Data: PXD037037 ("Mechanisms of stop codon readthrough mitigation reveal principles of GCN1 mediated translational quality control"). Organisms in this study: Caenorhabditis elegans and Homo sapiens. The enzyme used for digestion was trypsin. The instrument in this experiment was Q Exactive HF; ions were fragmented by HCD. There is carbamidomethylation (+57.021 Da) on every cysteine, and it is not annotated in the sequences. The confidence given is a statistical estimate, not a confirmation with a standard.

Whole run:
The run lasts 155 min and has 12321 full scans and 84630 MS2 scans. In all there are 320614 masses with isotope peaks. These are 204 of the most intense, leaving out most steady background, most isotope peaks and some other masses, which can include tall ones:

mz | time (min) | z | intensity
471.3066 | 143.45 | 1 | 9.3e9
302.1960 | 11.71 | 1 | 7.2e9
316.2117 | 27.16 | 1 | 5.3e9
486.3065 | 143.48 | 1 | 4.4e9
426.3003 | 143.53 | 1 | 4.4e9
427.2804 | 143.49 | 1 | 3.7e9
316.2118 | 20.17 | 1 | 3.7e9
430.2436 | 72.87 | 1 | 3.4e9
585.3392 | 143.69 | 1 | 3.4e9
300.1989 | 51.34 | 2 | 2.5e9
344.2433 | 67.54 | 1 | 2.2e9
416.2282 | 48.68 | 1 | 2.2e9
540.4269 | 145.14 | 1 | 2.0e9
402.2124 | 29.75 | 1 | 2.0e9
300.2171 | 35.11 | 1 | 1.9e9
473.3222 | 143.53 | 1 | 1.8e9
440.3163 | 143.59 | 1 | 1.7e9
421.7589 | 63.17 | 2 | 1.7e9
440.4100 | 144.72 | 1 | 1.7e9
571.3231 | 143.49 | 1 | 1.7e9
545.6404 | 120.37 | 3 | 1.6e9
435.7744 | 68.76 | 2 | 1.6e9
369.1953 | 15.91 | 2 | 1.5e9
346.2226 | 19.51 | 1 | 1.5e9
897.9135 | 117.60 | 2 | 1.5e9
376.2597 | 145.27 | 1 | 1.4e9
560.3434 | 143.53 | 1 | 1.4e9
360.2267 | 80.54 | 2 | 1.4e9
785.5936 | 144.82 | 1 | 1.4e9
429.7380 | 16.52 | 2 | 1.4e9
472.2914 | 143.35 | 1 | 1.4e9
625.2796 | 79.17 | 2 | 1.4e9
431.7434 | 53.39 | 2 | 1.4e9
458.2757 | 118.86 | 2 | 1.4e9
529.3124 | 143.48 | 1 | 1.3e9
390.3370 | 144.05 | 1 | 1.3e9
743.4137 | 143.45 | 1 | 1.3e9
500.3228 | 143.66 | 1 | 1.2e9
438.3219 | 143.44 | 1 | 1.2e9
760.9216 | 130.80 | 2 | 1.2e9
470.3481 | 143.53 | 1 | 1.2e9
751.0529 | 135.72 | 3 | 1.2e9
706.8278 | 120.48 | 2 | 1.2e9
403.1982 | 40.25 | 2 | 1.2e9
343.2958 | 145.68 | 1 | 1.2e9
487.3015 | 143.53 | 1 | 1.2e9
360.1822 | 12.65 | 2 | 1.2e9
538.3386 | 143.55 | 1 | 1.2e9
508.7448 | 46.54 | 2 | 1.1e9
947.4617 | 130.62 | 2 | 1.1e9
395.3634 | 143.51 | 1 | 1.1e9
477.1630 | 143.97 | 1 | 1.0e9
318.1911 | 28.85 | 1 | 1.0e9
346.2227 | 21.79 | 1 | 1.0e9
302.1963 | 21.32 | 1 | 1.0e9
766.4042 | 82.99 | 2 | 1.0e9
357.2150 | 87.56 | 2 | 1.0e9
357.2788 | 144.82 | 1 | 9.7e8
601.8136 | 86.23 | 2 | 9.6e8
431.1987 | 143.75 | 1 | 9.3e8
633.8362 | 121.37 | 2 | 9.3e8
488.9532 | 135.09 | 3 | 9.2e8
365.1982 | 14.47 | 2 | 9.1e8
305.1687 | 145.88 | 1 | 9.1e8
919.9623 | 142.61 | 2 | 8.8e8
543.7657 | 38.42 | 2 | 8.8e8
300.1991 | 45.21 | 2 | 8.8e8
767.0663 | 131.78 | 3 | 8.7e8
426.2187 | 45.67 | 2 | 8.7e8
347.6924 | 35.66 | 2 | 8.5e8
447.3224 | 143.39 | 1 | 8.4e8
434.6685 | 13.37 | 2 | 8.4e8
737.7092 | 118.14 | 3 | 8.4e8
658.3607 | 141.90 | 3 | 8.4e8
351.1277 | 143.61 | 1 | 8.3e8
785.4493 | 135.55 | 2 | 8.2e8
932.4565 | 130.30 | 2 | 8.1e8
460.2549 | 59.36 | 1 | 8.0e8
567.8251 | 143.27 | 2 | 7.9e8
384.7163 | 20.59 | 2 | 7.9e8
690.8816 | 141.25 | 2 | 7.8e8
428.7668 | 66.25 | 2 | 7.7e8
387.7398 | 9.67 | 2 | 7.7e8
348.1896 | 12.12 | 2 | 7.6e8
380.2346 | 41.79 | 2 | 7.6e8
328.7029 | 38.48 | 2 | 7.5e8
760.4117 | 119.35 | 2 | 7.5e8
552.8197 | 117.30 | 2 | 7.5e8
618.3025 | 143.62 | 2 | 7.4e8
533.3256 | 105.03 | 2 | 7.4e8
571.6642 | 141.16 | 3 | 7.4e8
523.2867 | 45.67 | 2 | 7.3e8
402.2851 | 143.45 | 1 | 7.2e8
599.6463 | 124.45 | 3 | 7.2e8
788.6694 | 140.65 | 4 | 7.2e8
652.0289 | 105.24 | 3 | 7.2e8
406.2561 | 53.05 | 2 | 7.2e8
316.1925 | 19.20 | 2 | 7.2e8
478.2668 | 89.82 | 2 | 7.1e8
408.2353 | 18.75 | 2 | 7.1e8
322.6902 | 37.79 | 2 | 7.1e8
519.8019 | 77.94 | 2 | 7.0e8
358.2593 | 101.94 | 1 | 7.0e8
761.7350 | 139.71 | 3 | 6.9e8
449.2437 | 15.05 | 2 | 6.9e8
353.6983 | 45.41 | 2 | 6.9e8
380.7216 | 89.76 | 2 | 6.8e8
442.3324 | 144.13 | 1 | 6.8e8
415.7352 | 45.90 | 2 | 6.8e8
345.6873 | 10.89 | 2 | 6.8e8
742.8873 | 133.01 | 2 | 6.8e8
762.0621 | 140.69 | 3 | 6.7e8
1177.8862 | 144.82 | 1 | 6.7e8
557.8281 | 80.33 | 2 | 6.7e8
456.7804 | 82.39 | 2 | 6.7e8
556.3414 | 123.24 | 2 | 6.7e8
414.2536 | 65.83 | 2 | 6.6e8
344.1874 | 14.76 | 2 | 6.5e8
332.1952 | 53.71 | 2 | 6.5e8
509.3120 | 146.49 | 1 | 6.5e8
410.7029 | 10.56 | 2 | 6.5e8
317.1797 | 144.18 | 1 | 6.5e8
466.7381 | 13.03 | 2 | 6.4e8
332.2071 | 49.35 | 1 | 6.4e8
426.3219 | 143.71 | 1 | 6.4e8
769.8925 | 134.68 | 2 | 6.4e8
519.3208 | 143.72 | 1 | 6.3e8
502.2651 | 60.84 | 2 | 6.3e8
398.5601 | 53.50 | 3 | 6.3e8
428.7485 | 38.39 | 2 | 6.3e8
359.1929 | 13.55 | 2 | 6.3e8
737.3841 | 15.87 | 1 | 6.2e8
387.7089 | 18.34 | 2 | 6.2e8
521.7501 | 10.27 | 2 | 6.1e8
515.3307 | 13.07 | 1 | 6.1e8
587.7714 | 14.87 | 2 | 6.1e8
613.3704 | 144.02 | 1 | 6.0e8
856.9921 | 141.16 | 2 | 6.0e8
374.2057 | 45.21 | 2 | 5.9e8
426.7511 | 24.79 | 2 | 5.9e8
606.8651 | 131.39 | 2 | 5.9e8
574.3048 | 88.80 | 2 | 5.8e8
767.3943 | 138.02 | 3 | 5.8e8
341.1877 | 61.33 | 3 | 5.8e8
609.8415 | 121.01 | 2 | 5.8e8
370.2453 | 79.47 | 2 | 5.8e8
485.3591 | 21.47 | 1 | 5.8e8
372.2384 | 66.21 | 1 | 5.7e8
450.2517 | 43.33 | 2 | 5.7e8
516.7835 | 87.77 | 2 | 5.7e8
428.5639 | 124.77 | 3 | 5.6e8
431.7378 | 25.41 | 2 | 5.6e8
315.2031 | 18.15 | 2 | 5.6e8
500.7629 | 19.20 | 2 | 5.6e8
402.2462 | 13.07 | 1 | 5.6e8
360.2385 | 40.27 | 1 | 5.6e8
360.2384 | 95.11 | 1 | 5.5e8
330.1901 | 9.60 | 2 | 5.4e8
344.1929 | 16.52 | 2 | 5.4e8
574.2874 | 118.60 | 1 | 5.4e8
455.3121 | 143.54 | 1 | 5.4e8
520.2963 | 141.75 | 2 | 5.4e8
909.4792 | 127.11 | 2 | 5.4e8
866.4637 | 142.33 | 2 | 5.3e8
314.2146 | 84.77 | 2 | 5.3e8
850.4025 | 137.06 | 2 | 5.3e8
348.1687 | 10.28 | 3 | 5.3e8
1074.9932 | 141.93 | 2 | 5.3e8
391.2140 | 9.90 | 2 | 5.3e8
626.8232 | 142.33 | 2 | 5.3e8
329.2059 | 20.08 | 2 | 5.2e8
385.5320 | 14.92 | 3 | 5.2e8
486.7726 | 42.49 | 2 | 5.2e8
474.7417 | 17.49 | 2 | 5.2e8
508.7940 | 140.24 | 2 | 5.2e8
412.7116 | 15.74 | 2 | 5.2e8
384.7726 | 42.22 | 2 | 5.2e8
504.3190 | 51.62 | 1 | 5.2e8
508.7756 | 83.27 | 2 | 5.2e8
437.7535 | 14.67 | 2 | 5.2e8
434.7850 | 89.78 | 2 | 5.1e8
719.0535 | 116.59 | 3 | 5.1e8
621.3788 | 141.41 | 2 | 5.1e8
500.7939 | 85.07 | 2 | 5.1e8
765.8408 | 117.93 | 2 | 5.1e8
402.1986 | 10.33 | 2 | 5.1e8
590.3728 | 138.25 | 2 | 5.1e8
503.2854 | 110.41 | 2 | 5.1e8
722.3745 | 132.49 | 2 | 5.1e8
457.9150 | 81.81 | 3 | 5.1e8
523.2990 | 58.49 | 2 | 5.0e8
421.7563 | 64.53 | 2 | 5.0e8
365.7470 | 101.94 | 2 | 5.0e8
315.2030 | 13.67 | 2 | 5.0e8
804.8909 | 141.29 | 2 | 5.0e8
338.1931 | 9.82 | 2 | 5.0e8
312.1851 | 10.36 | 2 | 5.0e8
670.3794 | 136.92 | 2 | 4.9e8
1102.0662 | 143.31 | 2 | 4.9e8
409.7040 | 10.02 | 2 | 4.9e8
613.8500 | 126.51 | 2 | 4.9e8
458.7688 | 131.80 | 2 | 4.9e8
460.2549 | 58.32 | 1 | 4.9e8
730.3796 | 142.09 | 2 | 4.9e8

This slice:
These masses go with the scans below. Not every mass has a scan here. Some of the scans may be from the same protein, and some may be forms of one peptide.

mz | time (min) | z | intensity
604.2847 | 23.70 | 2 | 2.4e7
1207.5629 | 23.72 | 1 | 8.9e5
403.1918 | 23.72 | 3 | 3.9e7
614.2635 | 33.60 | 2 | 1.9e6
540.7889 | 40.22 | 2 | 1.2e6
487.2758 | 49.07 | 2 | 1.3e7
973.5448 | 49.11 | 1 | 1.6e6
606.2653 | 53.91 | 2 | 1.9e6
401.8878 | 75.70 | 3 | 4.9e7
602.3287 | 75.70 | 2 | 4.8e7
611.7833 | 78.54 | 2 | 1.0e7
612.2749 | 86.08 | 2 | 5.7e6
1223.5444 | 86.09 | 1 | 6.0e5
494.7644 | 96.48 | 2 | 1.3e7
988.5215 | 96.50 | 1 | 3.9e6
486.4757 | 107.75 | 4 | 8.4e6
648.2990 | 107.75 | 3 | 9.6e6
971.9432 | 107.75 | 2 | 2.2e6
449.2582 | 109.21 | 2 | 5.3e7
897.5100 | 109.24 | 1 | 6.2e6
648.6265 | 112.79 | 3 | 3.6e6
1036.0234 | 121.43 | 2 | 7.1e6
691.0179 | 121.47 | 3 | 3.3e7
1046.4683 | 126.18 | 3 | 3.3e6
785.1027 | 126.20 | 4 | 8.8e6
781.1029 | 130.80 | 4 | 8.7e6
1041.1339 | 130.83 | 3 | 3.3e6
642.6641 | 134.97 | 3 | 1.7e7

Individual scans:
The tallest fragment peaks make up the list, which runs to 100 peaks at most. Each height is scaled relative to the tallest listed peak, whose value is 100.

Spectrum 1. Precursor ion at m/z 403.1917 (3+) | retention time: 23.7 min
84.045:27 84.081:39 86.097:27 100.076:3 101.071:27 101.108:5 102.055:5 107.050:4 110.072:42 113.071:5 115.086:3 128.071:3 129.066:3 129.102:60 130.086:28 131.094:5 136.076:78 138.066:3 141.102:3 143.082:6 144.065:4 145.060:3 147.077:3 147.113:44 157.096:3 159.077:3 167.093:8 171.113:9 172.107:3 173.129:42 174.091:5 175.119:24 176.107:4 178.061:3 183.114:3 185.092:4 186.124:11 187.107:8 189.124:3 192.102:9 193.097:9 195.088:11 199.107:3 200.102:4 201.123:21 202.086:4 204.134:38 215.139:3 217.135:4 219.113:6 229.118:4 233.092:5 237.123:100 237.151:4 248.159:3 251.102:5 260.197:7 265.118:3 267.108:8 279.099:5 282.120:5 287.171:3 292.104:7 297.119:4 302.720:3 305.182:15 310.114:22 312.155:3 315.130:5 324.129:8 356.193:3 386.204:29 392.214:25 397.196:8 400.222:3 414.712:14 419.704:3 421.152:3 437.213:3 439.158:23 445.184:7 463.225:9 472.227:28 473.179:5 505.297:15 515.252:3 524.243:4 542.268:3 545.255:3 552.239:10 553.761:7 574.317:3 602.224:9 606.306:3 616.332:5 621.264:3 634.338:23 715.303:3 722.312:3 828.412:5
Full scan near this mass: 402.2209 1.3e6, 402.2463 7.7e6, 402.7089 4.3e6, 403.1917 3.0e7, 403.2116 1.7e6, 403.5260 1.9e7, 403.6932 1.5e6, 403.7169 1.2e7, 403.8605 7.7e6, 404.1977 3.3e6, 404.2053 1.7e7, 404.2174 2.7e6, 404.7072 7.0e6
What each peak is:
| m/z | ion |
|---|---|
| 237.123 | a2 |
| 136.076 | imm. Y |
| 129.102 | y1-H2O |
| 147.113 | y1 |
| 173.129 | internal-IS-CO |
| 110.072 | imm. H |
| 84.081 | imm. K-NH3 |
| 204.134 | y2 |
| 386.204 | y7++ |
| 472.227 | y9++ |
| 130.086 | y1-NH3 |
| 86.097 | imm. L/I |
| 84.045 | imm. E-H2O |
| 392.214 | y4 |
| 439.158 | internal-DGHE |
| 634.338 | y6 |
| 310.114 | internal-DGH |
| 201.123 | internal-IS |
| 505.297 | y5 |
| 305.182 | y3 |
| 414.712 | y8++ |
| 186.124 | y2-H2O |
| 195.088 | internal-GH |
| 463.225 | y9-H2O++ |
| 167.093 | internal-GH-CO |
| 324.129 | internal-GHE |
| 187.107 | y2-NH3 |
| 267.108 | internal-HE |
| 553.761 | y10++ |
| 102.055 | imm. E |
| 473.179 | internal-YDGH |
| 279.099 | internal-YD |
| 101.108 | imm. K |
| 616.332 | y6-H2O |
| 251.102 | internal-YD-CO |
| 265.118 | b2 |
| 183.114 | internal-IS-H2O |
| 159.077 | internal-TG |
| 287.171 | y3-H2O |
| 437.213 | internal-GHEI |
Possible identities:
#1 TYDGHEISTGK: very high

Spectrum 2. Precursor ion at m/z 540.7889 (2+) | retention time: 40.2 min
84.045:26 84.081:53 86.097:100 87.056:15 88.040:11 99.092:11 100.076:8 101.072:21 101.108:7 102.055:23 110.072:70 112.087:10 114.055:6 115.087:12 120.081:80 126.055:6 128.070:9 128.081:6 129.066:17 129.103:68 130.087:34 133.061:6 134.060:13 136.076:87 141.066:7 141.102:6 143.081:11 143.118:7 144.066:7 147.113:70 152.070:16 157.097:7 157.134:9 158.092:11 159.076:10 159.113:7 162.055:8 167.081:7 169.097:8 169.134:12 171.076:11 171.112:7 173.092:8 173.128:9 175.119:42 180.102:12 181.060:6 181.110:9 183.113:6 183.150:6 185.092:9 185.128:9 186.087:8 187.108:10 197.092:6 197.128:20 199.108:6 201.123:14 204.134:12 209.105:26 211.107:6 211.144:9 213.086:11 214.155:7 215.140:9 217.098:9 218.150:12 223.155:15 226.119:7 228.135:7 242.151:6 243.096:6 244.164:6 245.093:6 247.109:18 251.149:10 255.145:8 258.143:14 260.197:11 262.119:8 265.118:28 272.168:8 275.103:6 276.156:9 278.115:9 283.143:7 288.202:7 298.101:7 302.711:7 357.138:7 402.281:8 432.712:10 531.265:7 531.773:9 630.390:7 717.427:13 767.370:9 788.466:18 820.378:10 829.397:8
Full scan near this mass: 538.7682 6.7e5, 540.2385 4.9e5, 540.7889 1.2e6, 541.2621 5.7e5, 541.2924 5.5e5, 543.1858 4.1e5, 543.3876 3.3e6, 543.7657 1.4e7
What each peak is:
| m/z | ion |
|---|---|
| 86.097 | imm. L/I |
| 136.076 | imm. Y |
| 147.113 | y1 |
| 129.103 | y1-H2O |
| 84.081 | imm. K-NH3 |
| 130.087 | y1-NH3 |
| 265.118 | a2 |
| 84.045 | imm. E-H2O |
| 102.055 | a1 |
| 788.466 | y7 |
| 717.427 | y6 |
| 88.040 | imm. D |
| 112.087 | imm. R-NH3 |
| 531.773 | parent-H2O++ |
| 402.281 | y3 |
| 630.390 | y5 |
| 101.108 | imm. K |
| 275.103 | b2-H2O |
Possible identities:
#1 EYASLDRVK: moderate

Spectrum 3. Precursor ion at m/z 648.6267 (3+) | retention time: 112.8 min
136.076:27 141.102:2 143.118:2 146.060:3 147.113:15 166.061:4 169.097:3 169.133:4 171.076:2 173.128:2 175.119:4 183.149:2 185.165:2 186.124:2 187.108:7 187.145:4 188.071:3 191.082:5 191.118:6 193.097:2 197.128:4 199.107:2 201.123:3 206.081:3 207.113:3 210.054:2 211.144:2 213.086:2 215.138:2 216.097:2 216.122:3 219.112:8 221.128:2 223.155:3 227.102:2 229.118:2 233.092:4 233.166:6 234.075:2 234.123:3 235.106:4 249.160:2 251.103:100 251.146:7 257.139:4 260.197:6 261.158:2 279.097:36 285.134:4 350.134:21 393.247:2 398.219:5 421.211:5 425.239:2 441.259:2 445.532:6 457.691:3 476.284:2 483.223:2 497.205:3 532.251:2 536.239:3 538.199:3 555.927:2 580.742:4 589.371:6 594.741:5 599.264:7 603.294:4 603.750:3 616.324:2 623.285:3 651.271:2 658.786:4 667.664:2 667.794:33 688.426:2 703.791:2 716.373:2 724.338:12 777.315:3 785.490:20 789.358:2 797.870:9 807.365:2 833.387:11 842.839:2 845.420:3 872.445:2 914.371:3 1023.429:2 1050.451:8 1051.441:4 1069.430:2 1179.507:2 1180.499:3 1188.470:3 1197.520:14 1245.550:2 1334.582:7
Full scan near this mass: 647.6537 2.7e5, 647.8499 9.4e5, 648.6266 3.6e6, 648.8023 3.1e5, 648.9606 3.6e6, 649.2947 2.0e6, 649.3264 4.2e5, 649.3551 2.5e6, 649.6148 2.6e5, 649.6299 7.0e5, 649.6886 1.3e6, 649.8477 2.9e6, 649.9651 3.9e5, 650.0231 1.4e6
What each peak is: -
Possible identities: unknown

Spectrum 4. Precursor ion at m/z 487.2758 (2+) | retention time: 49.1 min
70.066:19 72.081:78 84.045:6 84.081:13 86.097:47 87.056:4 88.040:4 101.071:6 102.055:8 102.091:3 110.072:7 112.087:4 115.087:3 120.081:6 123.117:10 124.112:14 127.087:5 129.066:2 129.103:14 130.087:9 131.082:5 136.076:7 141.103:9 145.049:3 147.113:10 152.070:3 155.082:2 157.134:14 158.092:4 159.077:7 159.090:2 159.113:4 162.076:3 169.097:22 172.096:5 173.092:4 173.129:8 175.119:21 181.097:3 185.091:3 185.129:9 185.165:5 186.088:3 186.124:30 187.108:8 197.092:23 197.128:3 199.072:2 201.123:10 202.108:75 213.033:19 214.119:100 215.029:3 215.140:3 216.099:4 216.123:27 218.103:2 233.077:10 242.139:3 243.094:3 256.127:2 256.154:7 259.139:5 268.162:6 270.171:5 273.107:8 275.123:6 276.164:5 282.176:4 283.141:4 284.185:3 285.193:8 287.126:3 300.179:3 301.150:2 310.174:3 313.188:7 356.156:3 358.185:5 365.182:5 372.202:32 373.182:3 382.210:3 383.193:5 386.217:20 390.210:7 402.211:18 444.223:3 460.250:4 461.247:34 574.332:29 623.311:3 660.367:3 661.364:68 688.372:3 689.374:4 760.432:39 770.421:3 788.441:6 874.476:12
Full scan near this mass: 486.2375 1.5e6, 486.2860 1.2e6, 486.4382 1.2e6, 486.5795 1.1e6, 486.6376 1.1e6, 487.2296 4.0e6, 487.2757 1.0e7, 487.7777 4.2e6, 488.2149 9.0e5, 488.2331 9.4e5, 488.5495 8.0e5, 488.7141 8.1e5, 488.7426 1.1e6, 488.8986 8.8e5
What each peak is:
| m/z | ion |
|---|---|
| 214.119 | b2 |
| 72.081 | imm. V |
| 661.364 | y6 |
| 86.097 | imm. L/I |
| 760.432 | y7 |
| 461.247 | y4 |
| 372.202 | y3-H2O |
| 186.124 | a2 |
| 574.332 | y5 |
| 197.092 | b2-NH3 |
| 169.097 | internal-VS-H2O |
| 175.119 | y1 |
| 157.134 | internal-IA-CO |
| 874.476 | y8 |
| 201.123 | internal-SI |
| 185.129 | internal-IA |
| 285.193 | a3 |
| 187.108 | internal-VS |
| 173.129 | internal-SI-CO |
| 313.188 | b3 |
| 390.210 | y3 |
| 259.139 | y2-NH3 |
| 383.193 | b4-NH3 |
| 276.164 | y2 |
| 158.092 | y1-NH3 |
| 283.141 | internal-NVS-H2O |
| 159.113 | internal-VS-CO |
| 87.056 | imm. N |
| 216.099 | internal-NT |
| 112.087 | imm. R-NH3 |
| 444.223 | y4-NH3 |
| 373.182 | y3-NH3 |
| 382.210 | b4-H2O |
| 186.088 | internal-AN |
| 301.150 | internal-NVS |
Possible identities:
#1 VNVSIANTR: very high

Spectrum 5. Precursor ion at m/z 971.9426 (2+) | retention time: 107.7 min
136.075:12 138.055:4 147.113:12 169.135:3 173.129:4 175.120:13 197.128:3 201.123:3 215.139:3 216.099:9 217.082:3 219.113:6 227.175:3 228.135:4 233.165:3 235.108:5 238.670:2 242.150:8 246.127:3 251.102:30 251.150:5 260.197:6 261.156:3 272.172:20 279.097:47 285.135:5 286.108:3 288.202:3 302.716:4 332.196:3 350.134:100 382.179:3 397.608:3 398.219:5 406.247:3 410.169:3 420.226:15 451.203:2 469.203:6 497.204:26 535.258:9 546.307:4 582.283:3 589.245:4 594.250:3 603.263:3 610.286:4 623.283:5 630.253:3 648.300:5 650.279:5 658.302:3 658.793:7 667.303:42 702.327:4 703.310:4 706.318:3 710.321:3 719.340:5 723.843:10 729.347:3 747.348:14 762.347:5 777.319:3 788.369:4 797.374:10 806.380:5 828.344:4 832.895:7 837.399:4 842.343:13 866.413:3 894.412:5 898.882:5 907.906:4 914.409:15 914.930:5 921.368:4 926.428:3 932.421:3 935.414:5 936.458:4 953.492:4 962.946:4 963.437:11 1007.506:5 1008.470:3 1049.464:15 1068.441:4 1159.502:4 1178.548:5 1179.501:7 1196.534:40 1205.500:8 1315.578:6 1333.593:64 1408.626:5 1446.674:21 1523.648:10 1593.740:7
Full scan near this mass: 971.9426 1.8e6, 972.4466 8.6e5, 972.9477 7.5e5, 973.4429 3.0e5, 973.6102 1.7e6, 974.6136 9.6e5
What each peak is:
| m/z | ion |
|---|---|
| 350.134 | b3 |
| 1333.593 | y10 |
| 279.097 | b2 |
| 667.303 | y10++ |
| 1196.534 | y9 |
| 251.102 | a2 |
| 497.204 | b4 |
| 1446.674 | y11 |
| 420.226 | y3 |
| 1049.464 | y8 |
| 747.348 | b6 |
| 842.343 | b13++ |
| 136.075 | imm. Y |
| 147.113 | y1 |
| 963.437 | parent-NH3++ |
| 797.374 | y12++ |
| 1523.648 | b12 |
| 723.843 | y11++ |
| 535.258 | y4 |
| 1179.501 | y9-NH3 |
| 658.793 | y10-NH3++ |
| 832.895 | y13++ |
| 1593.740 | y12 |
| 219.113 | internal-AF |
| 260.197 | y2 |
| 1315.578 | y10-H2O |
| 469.203 | a4 |
| 235.108 | internal-YA |
| 1408.626 | b11 |
| 251.150 | internal-IH |
| 806.380 | y6 |
| 898.882 | b14++ |
| 285.135 | internal-HF |
| 894.412 | b7 |
| 398.219 | internal-FIH |
| 650.279 | y5 |
| 935.414 | y7 |
| 962.946 | parent-H2O++ |
| 610.286 | b5 |
| 788.369 | y6-H2O |
| 658.302 | y10-H2O++ |
| 866.413 | a7 |
| 332.196 | internal-AFI |
Possible identities:
#1 DYAFIHFNERDDCLK: very high

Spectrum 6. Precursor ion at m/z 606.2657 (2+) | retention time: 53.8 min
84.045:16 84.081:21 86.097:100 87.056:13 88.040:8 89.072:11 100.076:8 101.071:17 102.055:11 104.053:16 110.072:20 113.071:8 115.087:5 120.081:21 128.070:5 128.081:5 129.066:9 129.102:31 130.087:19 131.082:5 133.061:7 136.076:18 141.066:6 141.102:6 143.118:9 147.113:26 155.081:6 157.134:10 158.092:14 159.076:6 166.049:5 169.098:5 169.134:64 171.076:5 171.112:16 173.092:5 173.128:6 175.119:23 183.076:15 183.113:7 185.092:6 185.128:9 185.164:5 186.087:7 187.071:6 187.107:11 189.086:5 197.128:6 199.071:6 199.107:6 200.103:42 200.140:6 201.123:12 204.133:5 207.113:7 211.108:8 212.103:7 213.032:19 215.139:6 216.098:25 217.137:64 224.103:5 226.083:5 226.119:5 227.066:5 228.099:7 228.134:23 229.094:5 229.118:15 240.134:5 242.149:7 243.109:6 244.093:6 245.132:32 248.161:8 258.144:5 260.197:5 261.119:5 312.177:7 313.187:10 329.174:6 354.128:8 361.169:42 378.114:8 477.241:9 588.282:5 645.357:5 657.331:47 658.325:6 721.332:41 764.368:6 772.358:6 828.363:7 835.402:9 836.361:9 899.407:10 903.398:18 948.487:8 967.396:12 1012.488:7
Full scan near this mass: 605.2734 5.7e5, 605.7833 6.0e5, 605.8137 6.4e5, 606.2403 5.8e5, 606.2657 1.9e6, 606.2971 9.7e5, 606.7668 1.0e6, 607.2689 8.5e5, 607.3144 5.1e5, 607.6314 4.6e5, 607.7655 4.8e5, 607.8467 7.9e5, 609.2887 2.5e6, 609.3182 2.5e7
What each peak is:
| m/z | ion |
|---|---|
| 86.097 | imm. L/I |
| 217.137 | a2 |
| 657.331 | y7-CH4SO |
| 361.169 | y7++ |
| 721.332 | y7 |
| 245.132 | b2 |
| 216.098 | internal-SGA |
| 175.119 | y1 |
| 903.398 | y9-CH4SO |
| 104.053 | imm. M |
| 158.092 | y1-NH3 |
| 967.396 | y9 |
| 477.241 | y5 |
| 836.361 | y8 |
| 378.114 | internal-MMD |
| 88.040 | imm. D |
| 772.358 | y8-CH4SO |
Possible identities:
#1 LMMDPM(+15.99)SGASR: very high

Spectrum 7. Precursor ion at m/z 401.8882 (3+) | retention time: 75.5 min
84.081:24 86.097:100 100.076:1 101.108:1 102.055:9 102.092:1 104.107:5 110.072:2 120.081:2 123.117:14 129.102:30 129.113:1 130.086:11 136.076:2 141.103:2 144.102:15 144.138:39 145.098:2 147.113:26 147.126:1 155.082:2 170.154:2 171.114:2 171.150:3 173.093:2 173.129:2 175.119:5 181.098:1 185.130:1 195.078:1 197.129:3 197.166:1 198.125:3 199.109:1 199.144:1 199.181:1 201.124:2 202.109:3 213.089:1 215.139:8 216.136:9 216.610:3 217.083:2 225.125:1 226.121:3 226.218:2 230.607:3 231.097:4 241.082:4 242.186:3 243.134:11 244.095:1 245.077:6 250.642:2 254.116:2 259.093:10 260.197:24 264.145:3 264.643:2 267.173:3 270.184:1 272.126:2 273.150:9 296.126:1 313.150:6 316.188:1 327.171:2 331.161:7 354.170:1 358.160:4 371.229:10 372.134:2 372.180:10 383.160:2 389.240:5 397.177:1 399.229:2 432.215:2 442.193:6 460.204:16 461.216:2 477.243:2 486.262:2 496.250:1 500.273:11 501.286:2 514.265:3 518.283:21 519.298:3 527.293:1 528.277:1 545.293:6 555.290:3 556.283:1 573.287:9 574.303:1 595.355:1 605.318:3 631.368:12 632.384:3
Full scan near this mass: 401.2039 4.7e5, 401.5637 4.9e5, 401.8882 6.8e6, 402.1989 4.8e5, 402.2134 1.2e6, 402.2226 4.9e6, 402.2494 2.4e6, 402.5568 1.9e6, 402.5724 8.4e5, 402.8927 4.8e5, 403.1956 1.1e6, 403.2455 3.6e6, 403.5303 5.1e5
What each peak is:
| m/z | ion |
|---|---|
| 86.097 | imm. L/I |
| 129.102 | y1-H2O |
| 147.113 | y1 |
| 84.081 | imm. K-NH3 |
| 260.197 | y2 |
| 518.283 | y4 |
| 460.204 | b4 |
| 631.368 | y5 |
| 243.134 | internal-EI |
| 500.273 | y4-H2O |
| 130.086 | y1-NH3 |
| 259.093 | internal-EE |
| 372.180 | internal-LEE |
| 371.229 | y3-H2O |
| 102.055 | imm. E |
| 573.287 | b5 |
| 216.136 | b2 |
| 215.139 | internal-EI-CO |
| 331.161 | b3 |
| 313.150 | b3-H2O |
| 442.193 | b4-H2O |
| 545.293 | a5 |
| 245.077 | internal-DE |
| 389.240 | y3 |
| 231.097 | internal-EE-CO |
| 241.082 | internal-EE-H2O |
| 358.160 | internal-DEI |
| 242.186 | y2-H2O |
| 198.125 | b2-H2O |
| 230.607 | b4++ |
| 217.083 | internal-DE-CO |
| 250.642 | y4-H2O++ |
| 101.108 | imm. K |
| 316.188 | y5++ |
| 199.109 | b2-NH3 |
| 225.125 | internal-EI-H2O |
Possible identities:
#1 SKDEILEELK: very high

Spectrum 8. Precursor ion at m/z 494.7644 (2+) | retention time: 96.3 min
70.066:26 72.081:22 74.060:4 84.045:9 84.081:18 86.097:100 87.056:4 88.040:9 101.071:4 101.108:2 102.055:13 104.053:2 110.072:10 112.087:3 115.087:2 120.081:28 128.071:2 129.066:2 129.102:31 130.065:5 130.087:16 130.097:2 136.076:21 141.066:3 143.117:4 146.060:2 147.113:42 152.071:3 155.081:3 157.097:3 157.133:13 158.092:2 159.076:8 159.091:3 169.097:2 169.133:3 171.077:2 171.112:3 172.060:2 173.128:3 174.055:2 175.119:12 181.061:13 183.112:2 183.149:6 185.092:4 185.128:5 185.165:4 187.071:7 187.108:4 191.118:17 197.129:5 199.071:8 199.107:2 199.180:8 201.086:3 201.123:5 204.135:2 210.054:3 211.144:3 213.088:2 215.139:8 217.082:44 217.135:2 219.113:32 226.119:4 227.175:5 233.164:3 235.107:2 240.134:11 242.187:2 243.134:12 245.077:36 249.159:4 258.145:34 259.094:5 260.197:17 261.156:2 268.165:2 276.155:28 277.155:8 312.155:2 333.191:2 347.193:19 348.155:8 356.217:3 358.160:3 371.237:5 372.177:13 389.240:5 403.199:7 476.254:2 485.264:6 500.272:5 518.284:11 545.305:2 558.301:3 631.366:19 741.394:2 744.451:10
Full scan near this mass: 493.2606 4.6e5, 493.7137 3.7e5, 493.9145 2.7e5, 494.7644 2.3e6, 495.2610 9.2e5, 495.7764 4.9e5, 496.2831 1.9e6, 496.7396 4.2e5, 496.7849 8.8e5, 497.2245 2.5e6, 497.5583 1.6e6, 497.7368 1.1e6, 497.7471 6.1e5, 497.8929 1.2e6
Relative to scan 7, this peptide measures about 215.13 Da lighter. Shared peaks include that scan's y1, y2, y3, y4 and y5. Moved by the same mass: scan 7's b4 to 245.077 (b2 here), b5 to 358.160 (b3 here).
What each peak is:
| m/z | ion |
|---|---|
| 86.097 | imm. L/I |
| 217.082 | a2 |
| 147.113 | y1 |
| 245.077 | b2 |
| 129.102 | y1-H2O |
| 631.366 | y5 |
| 84.081 | imm. K-NH3 |
| 260.197 | y2 |
| 130.087 | y1-NH3 |
| 102.055 | imm. E |
| 372.177 | internal-LEE |
| 518.284 | y4 |
| 744.451 | y6 |
| 84.045 | imm. E-H2O |
| 88.040 | a1 |
| 485.264 | internal-EILE |
| 500.272 | y4-H2O |
| 389.240 | y3 |
| 358.160 | b3 |
| 356.217 | internal-EIL |
| 242.187 | y2-H2O |
| 101.108 | imm. K |
Possible identities:
#1 DEILEELK: high

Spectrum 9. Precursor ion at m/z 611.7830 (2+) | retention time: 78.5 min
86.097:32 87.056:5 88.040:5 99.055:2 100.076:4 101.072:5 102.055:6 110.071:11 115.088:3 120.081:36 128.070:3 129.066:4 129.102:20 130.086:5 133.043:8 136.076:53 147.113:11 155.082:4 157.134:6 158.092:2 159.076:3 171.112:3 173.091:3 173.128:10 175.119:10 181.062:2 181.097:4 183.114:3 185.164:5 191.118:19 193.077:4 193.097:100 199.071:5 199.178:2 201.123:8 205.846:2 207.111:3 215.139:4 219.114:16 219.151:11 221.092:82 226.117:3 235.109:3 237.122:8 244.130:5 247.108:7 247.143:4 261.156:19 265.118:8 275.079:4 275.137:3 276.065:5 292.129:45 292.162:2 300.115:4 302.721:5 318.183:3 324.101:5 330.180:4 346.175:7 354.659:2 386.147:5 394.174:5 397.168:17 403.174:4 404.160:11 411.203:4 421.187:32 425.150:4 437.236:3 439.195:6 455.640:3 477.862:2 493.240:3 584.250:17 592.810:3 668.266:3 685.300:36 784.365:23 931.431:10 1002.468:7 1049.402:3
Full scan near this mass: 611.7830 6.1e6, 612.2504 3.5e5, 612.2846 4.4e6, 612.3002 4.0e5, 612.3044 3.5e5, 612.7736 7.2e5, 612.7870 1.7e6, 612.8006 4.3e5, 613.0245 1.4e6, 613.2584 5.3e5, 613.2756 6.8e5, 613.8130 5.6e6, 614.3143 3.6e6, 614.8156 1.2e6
What each peak is:
| m/z | ion |
|---|---|
| 193.097 | a2 |
| 221.092 | b2 |
| 136.076 | imm. Y |
| 292.129 | b3 |
| 120.081 | imm. F |
| 685.300 | y5 |
| 421.187 | y3 |
| 784.365 | y6 |
| 129.102 | y1-H2O |
| 261.156 | y2 |
| 191.118 | internal-AF-CO |
| 584.250 | y4 |
| 219.114 | internal-AF |
| 147.113 | y1 |
| 404.160 | y3-NH3 |
| 219.151 | internal-FV-CO |
| 931.431 | y7 |
| 173.128 | internal-VT-CO |
| 201.123 | internal-VT |
| 133.043 | imm. C(cam) |
| 265.118 | internal-TY |
| 237.122 | internal-TY-CO |
| 1002.468 | y8 |
| 247.108 | internal-TY-H2O |
| 439.195 | b4 |
| 130.086 | y1-NH3 |
| 87.056 | imm. N |
| 244.130 | y2-NH3 |
| 324.101 | internal-YC |
| 247.143 | internal-FV |
| 411.203 | a4 |
| 275.079 | internal-CN |
| 425.150 | internal-TYC |
| 403.174 | y3-H2O |
| 235.109 | internal-YA |
| 183.114 | internal-VT-H2O |
| 668.266 | y5-NH3 |
| 207.111 | internal-YA-CO |
| 318.183 | internal-AFV |
Possible identities:
#1 GYAFVTYCNK: very high

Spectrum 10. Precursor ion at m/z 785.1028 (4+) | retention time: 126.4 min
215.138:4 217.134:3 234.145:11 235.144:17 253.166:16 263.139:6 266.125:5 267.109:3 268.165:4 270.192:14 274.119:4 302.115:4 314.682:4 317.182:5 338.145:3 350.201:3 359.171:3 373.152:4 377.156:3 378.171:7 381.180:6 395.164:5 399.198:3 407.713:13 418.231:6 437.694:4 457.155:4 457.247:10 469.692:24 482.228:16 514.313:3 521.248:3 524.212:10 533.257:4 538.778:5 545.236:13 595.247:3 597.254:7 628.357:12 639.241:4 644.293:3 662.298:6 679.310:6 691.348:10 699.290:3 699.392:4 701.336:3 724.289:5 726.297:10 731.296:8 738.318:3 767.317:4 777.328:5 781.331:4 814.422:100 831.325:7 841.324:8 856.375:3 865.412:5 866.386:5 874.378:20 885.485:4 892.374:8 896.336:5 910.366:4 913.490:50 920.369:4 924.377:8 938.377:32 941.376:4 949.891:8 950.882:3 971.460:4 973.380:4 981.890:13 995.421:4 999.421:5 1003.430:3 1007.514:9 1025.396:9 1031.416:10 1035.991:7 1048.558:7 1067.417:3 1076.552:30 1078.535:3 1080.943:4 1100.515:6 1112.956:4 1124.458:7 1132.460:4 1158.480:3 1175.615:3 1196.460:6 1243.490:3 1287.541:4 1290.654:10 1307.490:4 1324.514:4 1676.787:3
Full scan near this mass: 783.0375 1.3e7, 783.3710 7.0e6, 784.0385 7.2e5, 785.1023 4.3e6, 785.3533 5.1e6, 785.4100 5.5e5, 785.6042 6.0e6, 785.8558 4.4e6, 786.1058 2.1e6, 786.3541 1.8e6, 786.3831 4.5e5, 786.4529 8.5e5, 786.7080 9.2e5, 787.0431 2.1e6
What each peak is:
| m/z | ion |
|---|---|
| 814.422 | b7 |
| 913.490 | b8 |
| 938.377 | y8 |
| 1076.552 | b9 |
| 469.692 | y8++ |
| 874.378 | y8-CH4SO |
| 235.144 | internal-VY-CO |
| 253.166 | b2-NH3 |
| 482.228 | y4 |
| 270.192 | b2 |
| 407.713 | b7++ |
| 981.890 | y16++ |
| 545.236 | internal-PFNAD |
| 628.357 | b5 |
| 234.145 | y2 |
| 726.297 | y6 |
| 524.212 | internal-EHQE |
| 1031.416 | y17++ |
| 457.247 | b8++ |
| 1290.654 | b11 |
| 924.377 | y15++ |
| 841.324 | y7 |
| 949.891 | y16-CH4SO++ |
| 892.374 | y15-CH4SO++ |
| 731.296 | y12++ |
| 1048.558 | a9 |
| 1035.991 | b17++ |
| 597.254 | y5 |
| 831.325 | y14++ |
| 381.180 | y3 |
| 263.139 | internal-VY |
| 1100.515 | b18++ |
| 418.231 | y4-CH4SO |
| 662.298 | y6-CH4SO |
| 1196.460 | y10 |
| 266.125 | internal-HQ |
| 999.421 | y17-CH4SO++ |
| 538.778 | b9++ |
| 777.328 | y7-CH4SO |
| 395.164 | internal-EHQ |
| 317.182 | y3-CH4SO |
| 1112.956 | y18++ |
| 302.115 | internal-DW |
| 533.257 | y5-CH4SO |
| 274.119 | internal-DW-CO |
| 699.392 | b6 |
| 373.152 | internal-DWA |
| 1132.460 | y10-CH4SO |
| 314.682 | b5++ |
| 920.369 | y8-H2O |
| 457.155 | internal-PDED |
| 973.380 | y16-NH3++ |
| 1307.490 | y11-NH3 |
| 437.694 | y8-CH4SO++ |
| 1324.514 | y11 |
| 971.460 | b16++ |
| 350.201 | b6++ |
| 514.313 | b4 |
| 1067.417 | y9 |
| 267.109 | internal-EH |
| 377.156 | internal-EHQ-H2O |
| 338.145 | internal-AEH |
| 399.198 | b7-NH3++ |
| 699.290 | y12-CH4SO++ |
| 1175.615 | b10 |
| 359.171 | internal-PFN |
Possible identities:
#1 IRPFNADVYVDWAEHQEEPDEDTM(+15.99)SK: very high

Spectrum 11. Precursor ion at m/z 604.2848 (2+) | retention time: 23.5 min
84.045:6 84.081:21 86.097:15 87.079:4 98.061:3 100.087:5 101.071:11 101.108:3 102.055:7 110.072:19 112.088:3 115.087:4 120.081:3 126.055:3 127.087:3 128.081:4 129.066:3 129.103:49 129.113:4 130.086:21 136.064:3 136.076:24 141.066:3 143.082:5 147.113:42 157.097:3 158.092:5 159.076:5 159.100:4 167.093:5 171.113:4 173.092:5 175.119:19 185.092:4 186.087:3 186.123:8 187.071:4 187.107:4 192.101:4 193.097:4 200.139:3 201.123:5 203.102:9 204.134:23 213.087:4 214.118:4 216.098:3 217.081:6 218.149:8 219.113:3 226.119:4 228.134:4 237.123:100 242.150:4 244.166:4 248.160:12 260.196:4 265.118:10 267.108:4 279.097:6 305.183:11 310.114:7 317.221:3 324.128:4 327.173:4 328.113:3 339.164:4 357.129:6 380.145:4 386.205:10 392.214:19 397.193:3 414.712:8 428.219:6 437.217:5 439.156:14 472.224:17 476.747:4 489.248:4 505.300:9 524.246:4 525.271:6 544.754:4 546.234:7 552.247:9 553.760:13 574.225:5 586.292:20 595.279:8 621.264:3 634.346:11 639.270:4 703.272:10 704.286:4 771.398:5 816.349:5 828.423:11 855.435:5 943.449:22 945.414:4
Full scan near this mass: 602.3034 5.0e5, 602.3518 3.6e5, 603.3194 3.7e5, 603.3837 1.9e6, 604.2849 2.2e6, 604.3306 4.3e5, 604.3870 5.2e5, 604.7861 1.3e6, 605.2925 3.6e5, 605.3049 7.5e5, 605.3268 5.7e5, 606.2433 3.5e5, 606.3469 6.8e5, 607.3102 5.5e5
The same neutral mass as scan 1, in a different charge state and at about the same time. Shared peaks include scan 1's y3, y4, y5, y6, y7++, y8++, y9++ and y10++.
What each peak is:
| m/z | ion |
|---|---|
| 237.123 | a2 |
| 129.103 | y1-H2O |
| 147.113 | y1 |
| 136.076 | imm. Y |
| 204.134 | y2 |
| 943.449 | y9 |
| 84.081 | imm. K-NH3 |
| 130.086 | y1-NH3 |
| 110.072 | imm. H |
| 392.214 | y4 |
| 472.224 | y9++ |
| 86.097 | imm. L/I |
| 439.156 | internal-DGHE |
| 553.760 | y10++ |
| 634.346 | y6 |
| 828.423 | y8 |
| 305.183 | y3 |
| 703.272 | b6 |
| 265.118 | b2 |
| 386.205 | y7++ |
| 505.300 | y5 |
| 595.279 | parent-H2O++ |
| 186.123 | y2-H2O |
| 414.712 | y8++ |
| 102.055 | imm. E |
| 310.114 | internal-DGH |
| 546.234 | a5 |
| 84.045 | imm. E-H2O |
| 279.097 | internal-YD |
| 437.217 | internal-GHEI |
| 771.398 | y7 |
| 574.225 | b5 |
| 816.349 | b7 |
| 201.123 | internal-IS |
| 159.076 | internal-TG |
| 380.145 | b3 |
| 324.128 | internal-GHE |
| 187.107 | y2-NH3 |
| 267.108 | internal-HE |
| 544.754 | y10-H2O++ |
| 141.066 | internal-TG-H2O |
| 101.108 | imm. K |
Possible identities:
#1 TYDGHEISTGK: very high

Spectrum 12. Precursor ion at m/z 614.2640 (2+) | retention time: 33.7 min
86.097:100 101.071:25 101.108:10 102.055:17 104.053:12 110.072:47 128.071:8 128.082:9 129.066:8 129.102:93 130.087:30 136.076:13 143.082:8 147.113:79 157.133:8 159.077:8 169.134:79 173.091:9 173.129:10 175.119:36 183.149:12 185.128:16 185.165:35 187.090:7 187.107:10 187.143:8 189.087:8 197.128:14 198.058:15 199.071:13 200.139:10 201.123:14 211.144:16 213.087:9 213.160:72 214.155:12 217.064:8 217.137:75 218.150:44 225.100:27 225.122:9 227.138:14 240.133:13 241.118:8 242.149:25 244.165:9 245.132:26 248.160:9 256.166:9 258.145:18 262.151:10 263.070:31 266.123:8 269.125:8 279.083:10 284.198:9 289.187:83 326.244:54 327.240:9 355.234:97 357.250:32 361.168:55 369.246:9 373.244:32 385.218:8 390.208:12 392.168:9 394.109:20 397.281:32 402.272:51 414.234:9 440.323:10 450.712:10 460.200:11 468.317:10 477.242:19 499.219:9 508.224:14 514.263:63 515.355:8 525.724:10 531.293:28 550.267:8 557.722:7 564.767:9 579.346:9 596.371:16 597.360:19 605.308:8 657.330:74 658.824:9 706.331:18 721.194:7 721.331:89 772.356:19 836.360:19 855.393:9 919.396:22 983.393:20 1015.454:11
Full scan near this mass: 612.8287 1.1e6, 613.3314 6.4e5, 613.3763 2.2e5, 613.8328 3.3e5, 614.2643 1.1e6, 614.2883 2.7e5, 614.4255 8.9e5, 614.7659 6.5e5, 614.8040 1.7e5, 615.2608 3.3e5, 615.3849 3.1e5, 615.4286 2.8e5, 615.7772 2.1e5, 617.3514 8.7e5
Relative to scan 6, this peptide measures about 16.00 Da heavier. Recurring here: that scan's b2, y1, y5, y7, y7++ and y8. Moved by the same mass: that scan's y9 to 983.393.
What each peak is:
| m/z | ion |
|---|---|
| 86.097 | imm. L/I |
| 721.331 | y7 |
| 217.137 | a2 |
| 657.330 | y7-CH4SO |
| 361.168 | y7++ |
| 175.119 | y1 |
| 245.132 | b2 |
| 919.396 | y9-CH4SO |
| 983.393 | y9 |
| 394.109 | internal-MM(+15.99)D |
| 836.360 | y8 |
| 477.242 | y5 |
| 772.356 | y8-CH4SO |
| 104.053 | imm. M |
| 390.208 | y4 |
| 525.724 | y10-CH4SO++ |
| 262.151 | y2 |
| 392.168 | b3 |
| 557.722 | y10++ |
Possible identities:
#1 LMM(+15.99)DPM(+15.99)SGASR: very high

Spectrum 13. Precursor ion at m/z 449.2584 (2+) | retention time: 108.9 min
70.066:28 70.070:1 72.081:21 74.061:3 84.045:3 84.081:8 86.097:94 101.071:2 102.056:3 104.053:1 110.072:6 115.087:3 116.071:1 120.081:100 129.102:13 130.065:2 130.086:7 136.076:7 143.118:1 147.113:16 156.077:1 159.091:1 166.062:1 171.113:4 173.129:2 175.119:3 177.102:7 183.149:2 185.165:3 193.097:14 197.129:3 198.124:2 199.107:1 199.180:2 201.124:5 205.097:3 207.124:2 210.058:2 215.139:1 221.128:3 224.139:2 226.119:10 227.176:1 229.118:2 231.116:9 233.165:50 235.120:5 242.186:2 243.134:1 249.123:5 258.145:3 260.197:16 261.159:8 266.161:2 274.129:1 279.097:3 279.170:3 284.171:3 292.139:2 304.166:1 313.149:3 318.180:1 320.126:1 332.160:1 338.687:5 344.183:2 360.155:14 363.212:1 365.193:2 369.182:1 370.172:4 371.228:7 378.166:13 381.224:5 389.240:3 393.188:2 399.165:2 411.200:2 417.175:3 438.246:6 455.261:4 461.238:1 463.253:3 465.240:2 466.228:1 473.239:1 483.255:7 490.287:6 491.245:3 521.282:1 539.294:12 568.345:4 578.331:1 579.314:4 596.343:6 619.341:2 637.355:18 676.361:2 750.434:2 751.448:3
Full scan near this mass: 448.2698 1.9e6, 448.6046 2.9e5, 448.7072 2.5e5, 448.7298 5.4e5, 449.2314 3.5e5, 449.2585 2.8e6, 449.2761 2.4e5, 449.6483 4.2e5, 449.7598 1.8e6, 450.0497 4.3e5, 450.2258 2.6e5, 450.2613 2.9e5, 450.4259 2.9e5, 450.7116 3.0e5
What each peak is:
| m/z | ion |
|---|---|
| 120.081 | imm. F |
| 86.097 | imm. L/I |
| 233.165 | a2 |
| 637.355 | y5 |
| 260.197 | y2 |
| 147.113 | y1 |
| 360.155 | internal-FTE-H2O |
| 129.102 | y1-H2O |
| 378.166 | internal-FTE |
| 84.081 | imm. K-NH3 |
| 261.159 | b2 |
| 130.086 | y1-NH3 |
| 371.228 | y3-H2O |
| 490.287 | y4 |
| 249.123 | internal-FT |
| 389.240 | y3 |
| 84.045 | imm. E-H2O |
| 74.061 | imm. T |
| 221.128 | internal-FT-CO |
| 102.056 | imm. E |
| 242.186 | y2-H2O |
| 619.341 | y5-H2O |
| 750.434 | y6 |
| 344.183 | internal-TEI |
| 215.139 | internal-EI-CO |
| 243.134 | internal-EI |
Possible identities:
#1 FIFTEIK: very high

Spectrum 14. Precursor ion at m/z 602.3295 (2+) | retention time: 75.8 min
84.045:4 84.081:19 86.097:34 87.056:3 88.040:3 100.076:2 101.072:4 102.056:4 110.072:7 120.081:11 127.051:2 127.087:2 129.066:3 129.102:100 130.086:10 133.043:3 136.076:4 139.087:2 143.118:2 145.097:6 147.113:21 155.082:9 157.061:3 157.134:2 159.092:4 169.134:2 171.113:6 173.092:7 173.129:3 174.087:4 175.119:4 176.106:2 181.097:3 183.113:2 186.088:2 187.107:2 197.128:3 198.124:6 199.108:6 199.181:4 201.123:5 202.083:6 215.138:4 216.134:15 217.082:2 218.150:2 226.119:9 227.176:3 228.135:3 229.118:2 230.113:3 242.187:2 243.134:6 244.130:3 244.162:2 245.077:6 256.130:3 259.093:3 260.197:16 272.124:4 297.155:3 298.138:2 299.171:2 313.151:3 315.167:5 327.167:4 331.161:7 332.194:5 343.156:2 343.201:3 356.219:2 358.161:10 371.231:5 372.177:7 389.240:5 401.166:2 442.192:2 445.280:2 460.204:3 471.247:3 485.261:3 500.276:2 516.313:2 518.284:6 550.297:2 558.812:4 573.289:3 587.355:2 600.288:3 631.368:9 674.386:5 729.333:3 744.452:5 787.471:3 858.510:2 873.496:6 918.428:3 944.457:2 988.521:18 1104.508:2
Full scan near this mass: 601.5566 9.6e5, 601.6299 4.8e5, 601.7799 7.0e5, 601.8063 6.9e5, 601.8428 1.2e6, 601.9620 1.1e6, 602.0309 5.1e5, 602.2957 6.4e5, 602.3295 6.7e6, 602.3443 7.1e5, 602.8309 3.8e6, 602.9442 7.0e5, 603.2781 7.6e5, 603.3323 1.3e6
The same neutral mass as scan 7, in a different charge state and at about the same time. Shared peaks include that scan's b3, b4, b5, y1, y2, y3, y4 and y5.
What each peak is:
| m/z | ion |
|---|---|
| 129.102 | y1-H2O |
| 86.097 | imm. L/I |
| 147.113 | y1 |
| 84.081 | imm. K-NH3 |
| 988.521 | y8 |
| 260.197 | y2 |
| 216.134 | b2 |
| 130.086 | y1-NH3 |
| 358.161 | internal-DEI |
| 631.368 | y5 |
| 372.177 | internal-LEE |
| 331.161 | b3 |
| 518.284 | y4 |
| 199.108 | b2-NH3 |
| 198.124 | b2-H2O |
| 873.496 | y7 |
| 389.240 | y3 |
| 371.231 | y3-H2O |
| 744.452 | y6 |
| 102.056 | imm. E |
| 558.812 | y9++ |
| 84.045 | imm. E-H2O |
| 313.151 | b3-H2O |
| 485.261 | internal-EILE |
| 460.204 | b4 |
| 471.247 | internal-DEIL |
| 88.040 | imm. D |
| 573.289 | b5 |
| 500.276 | y4-H2O |
| 442.192 | b4-H2O |
| 242.187 | y2-H2O |
| 944.457 | b8 |
| 356.219 | internal-EIL |
| 550.297 | y9-NH3++ |
Possible identities:
#1 SKDEILEELK: very high

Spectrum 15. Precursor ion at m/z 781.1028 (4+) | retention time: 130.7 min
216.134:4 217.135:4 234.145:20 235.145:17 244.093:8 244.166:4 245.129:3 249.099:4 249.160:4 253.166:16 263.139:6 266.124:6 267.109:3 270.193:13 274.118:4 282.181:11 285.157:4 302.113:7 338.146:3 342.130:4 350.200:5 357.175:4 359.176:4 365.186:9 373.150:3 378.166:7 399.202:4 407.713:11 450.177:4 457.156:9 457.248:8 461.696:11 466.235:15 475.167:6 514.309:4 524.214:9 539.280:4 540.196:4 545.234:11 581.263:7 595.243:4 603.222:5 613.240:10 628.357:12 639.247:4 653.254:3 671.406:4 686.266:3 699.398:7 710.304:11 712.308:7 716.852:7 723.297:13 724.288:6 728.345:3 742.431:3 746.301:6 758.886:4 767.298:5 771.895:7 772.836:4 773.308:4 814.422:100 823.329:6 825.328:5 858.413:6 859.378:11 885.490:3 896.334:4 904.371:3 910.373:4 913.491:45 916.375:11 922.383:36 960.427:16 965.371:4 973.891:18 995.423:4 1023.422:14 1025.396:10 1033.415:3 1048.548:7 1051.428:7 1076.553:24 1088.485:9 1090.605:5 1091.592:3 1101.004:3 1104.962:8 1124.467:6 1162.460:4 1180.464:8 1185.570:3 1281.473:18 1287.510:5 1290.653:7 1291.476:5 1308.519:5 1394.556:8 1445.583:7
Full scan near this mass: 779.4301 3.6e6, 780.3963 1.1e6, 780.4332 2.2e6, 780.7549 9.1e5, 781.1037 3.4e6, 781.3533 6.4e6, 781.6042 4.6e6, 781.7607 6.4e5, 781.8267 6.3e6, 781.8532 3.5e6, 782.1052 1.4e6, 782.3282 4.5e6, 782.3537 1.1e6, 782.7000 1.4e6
Relative to scan 10, this peptide measures about 16.00 Da lighter. Shared peaks include scan 10's b6++, b7, b7++, b8, b8++, b9, b11 and y2. Shifted by that mass: scan 10's y3 to 365.186, y4 to 466.235, y5 to 581.263, y6 to 710.304, y7 to 825.328.
What each peak is:
| m/z | ion |
|---|---|
| 814.422 | b7 |
| 913.491 | b8 |
| 922.383 | y8 |
| 1076.553 | b9 |
| 234.145 | y2 |
| 973.891 | y16++ |
| 235.145 | internal-VY-CO |
| 253.166 | b2-NH3 |
| 466.235 | y4 |
| 1023.422 | y17++ |
| 723.297 | y12++ |
| 270.193 | b2 |
| 628.357 | b5 |
| 916.375 | y15++ |
| 545.234 | internal-PFNAD |
| 710.304 | y6 |
| 461.696 | y8++ |
| 407.713 | b7++ |
| 365.186 | y3 |
| 457.156 | internal-PDED |
| 524.214 | internal-EHQE |
| 1104.962 | y18++ |
| 1180.464 | y10 |
| 457.248 | b8++ |
| 1051.428 | y9 |
| 581.263 | y5 |
| 378.166 | internal-DVY |
| 1290.653 | b11 |
| 1445.583 | y12 |
| 302.113 | internal-DW |
| 699.398 | b6 |
| 823.329 | y14++ |
| 263.139 | internal-VY |
| 266.124 | internal-HQ |
| 825.328 | y7 |
| 350.200 | b6++ |
| 1308.519 | y11 |
| 274.118 | internal-DW-CO |
| 399.202 | b7-NH3++ |
| 342.130 | internal-EPD |
| 514.309 | b4 |
| 217.135 | internal-PF-CO |
| 216.134 | y2-H2O |
| 965.371 | y16-NH3++ |
| 249.099 | internal-EH-H2O |
| 1162.460 | y10-H2O |
| 338.146 | internal-AEH |
| 267.109 | internal-EH |
| 1033.415 | y9-H2O |
| 904.371 | y8-H2O |
| 373.150 | internal-DWA |
| 245.129 | internal-PF |
| 885.490 | a8 |
Possible identities:
#1 IRPFNADVYVDWAEHQEEPDEDTMSK: very high

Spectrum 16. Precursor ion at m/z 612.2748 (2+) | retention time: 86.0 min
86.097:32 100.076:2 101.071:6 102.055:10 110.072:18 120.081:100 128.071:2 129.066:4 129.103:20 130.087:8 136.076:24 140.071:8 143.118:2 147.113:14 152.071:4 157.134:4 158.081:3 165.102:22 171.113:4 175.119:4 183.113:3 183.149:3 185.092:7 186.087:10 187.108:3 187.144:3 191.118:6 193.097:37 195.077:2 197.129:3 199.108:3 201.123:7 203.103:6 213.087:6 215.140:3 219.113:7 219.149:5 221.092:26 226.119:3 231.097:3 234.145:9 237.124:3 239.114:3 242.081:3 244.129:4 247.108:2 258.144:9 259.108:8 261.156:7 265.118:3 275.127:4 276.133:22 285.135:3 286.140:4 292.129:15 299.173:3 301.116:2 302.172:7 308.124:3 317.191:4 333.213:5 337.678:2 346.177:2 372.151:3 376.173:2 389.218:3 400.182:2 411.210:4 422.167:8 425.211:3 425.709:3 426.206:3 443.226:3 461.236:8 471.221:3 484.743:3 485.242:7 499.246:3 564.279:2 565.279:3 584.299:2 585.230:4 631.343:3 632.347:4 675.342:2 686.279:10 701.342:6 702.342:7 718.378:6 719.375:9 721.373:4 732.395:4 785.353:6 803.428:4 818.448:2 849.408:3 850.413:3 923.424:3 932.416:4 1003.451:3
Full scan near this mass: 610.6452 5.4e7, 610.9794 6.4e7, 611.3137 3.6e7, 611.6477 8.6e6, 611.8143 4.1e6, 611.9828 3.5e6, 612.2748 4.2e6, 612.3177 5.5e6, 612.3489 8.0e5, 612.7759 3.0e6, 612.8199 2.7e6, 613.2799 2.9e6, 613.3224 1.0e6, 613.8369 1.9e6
Against scan 9, the neutral mass is about 0.98 Da heavier. The peaks in common include scan 9's b2, b3 and y1. Moved by the same mass: that scan's y3 to 422.167, y4 to 585.230, y5 to 686.279, y6 to 785.353, y7 to 932.416.
What each peak is:
| m/z | ion |
|---|---|
| 120.081 | imm. F |
| 193.097 | a2 |
| 221.092 | b2 |
| 136.076 | imm. Y |
| 129.103 | y1-H2O |
| 292.129 | b3 |
| 147.113 | y1 |
| 686.279 | y5 |
| 130.087 | y1-NH3 |
| 422.167 | y3 |
| 785.353 | y6 |
| 585.230 | y4 |
| 932.416 | y7 |
| 244.129 | y2-H2O |
| 1003.451 | y8 |
Possible identities:
#1 GYAFVTYCN(+0.98)K: very high

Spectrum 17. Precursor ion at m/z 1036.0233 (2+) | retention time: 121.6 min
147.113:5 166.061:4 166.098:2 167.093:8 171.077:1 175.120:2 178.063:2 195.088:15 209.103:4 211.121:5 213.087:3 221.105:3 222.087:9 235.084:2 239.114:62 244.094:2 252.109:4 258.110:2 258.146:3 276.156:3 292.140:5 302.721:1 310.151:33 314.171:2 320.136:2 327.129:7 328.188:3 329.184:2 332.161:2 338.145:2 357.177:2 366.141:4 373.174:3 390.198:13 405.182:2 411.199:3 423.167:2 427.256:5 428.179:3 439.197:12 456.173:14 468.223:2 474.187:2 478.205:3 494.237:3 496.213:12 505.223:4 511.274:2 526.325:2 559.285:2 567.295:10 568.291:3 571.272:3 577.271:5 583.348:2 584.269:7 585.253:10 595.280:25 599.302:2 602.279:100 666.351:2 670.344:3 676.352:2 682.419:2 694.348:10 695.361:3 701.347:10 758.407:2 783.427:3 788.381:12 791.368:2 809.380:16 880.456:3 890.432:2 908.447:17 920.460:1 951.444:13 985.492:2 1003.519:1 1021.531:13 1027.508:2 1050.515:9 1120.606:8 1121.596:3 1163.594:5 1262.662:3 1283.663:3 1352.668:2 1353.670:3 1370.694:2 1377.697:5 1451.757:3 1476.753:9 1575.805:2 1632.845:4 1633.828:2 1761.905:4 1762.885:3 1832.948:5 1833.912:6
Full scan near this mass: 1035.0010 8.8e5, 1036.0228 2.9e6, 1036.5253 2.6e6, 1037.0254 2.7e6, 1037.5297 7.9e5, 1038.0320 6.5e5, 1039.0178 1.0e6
What each peak is:
| m/z | ion |
|---|---|
| 602.279 | y5 |
| 239.114 | b2 |
| 310.151 | b3 |
| 595.280 | b6 |
| 908.447 | b9 |
| 809.380 | b8 |
| 456.173 | internal-PDNE |
| 390.198 | y3 |
| 951.444 | y8 |
| 1021.531 | b10 |
| 788.381 | y7 |
| 496.213 | b5 |
| 439.197 | b4 |
| 585.253 | y5-NH3 |
| 694.348 | b7 |
| 701.347 | y6 |
| 1050.515 | y9 |
| 1476.753 | y13 |
| 1120.606 | b11 |
| 327.129 | internal-PDN |
| 584.269 | y5-H2O |
| 577.271 | b6-H2O |
| 1163.594 | y10 |
| 1377.697 | y12 |
| 427.256 | internal-VDVI |
| 292.140 | b3-H2O |
| 211.121 | a2 |
| 1832.948 | y17 |
| 147.113 | y1 |
| 505.223 | y4 |
| 209.103 | internal-HA |
| 1632.845 | y15 |
| 1761.905 | y16 |
| 1451.757 | b14-H2O |
| 373.174 | y3-NH3 |
| 1262.662 | y11 |
| 1283.663 | b12 |
| 221.105 | b2-H2O |
| 880.456 | a9 |
| 276.156 | y2 |
| 1353.670 | b13-H2O isotope |
| 213.087 | internal-PD |
| 258.146 | y2-H2O |
| 411.199 | a4 |
| 478.205 | b5-H2O |
| 328.188 | internal-DVI |
| 890.432 | b9-H2O |
| 1352.668 | b13-H2O |
| 338.145 | internal-HAE |
| 320.136 | internal-HAE-H2O |
| 1027.508 | parent-NH3++ |
| 357.177 | internal-AEGV |
| 511.274 | b10++ |
| 1575.805 | y14 |
| 791.368 | b8-H2O |
| 258.110 | internal-AEG |
| 468.223 | a5 |
| 1370.694 | b13 |
| 244.094 | internal-NE |
| 985.492 | y18++ |
| 314.171 | internal-VVD |
| 676.352 | b7-H2O |
| 1003.519 | b10-H2O |
Possible identities:
#1 THAEGVVDVIVYSVPDNEK: very high

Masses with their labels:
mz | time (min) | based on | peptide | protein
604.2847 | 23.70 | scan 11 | TYDGHEISTGK | hrpr-1
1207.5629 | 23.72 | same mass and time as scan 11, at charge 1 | TYDGHEISTGK | hrpr-1
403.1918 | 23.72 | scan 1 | TYDGHEISTGK | hrpr-1
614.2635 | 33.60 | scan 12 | LMM(+15.99)DPM(+15.99)SGASR | hrpr-1
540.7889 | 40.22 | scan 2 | EYASLDRVK (uncertain) | hrpr-1, if the peptide is right
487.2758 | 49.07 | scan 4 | VNVSIANTR | hrpr-1
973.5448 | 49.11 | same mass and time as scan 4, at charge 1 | VNVSIANTR | hrpr-1
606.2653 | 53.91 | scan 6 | LMMDPM(+15.99)SGASR | hrpr-1
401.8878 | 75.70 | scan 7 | SKDEILEELK | hrpr-1
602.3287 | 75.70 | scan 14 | SKDEILEELK | hrpr-1
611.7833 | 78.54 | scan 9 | GYAFVTYCNK | hrpr-1
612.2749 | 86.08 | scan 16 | GYAFVTYCN(+0.98)K | hrpr-1
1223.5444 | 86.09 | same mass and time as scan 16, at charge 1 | GYAFVTYCN(+0.98)K | hrpr-1
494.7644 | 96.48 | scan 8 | DEILEELK | hrpr-1
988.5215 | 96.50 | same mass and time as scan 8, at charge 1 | DEILEELK | hrpr-1
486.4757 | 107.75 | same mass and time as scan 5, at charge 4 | DYAFIHFNERDDCLK | hrpr-1
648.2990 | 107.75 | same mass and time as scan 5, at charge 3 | DYAFIHFNERDDCLK | hrpr-1
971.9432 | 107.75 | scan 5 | DYAFIHFNERDDCLK | hrpr-1
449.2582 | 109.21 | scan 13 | FIFTEIK | hrpr-1
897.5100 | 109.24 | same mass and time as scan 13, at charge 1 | FIFTEIK | hrpr-1
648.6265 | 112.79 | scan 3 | unknown | -
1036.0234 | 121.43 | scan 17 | THAEGVVDVIVYSVPDNEK | hrpr-1
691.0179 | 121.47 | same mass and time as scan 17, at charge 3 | THAEGVVDVIVYSVPDNEK | hrpr-1
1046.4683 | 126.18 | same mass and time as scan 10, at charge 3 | IRPFNADVYVDWAEHQEEPDEDTM(+15.99)SK | hrpr-1
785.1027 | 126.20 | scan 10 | IRPFNADVYVDWAEHQEEPDEDTM(+15.99)SK | hrpr-1
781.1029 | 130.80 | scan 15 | IRPFNADVYVDWAEHQEEPDEDTMSK | hrpr-1
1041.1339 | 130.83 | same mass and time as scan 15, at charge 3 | IRPFNADVYVDWAEHQEEPDEDTMSK | hrpr-1
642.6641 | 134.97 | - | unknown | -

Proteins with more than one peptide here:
- Scans 1, 4, 5, 6, 7, 8, 9, 10, 11, 12, 13, 14, 15, 16 and 17: 10 peptides of RRM domain-containing protein (hrpr-1, Q9NLD1). These scans cover residues 108-114, 231-251, 260-270, 274-282, 293-321, 350-375 and 411-425 of its 611 residues. Scan 2 may belong here too.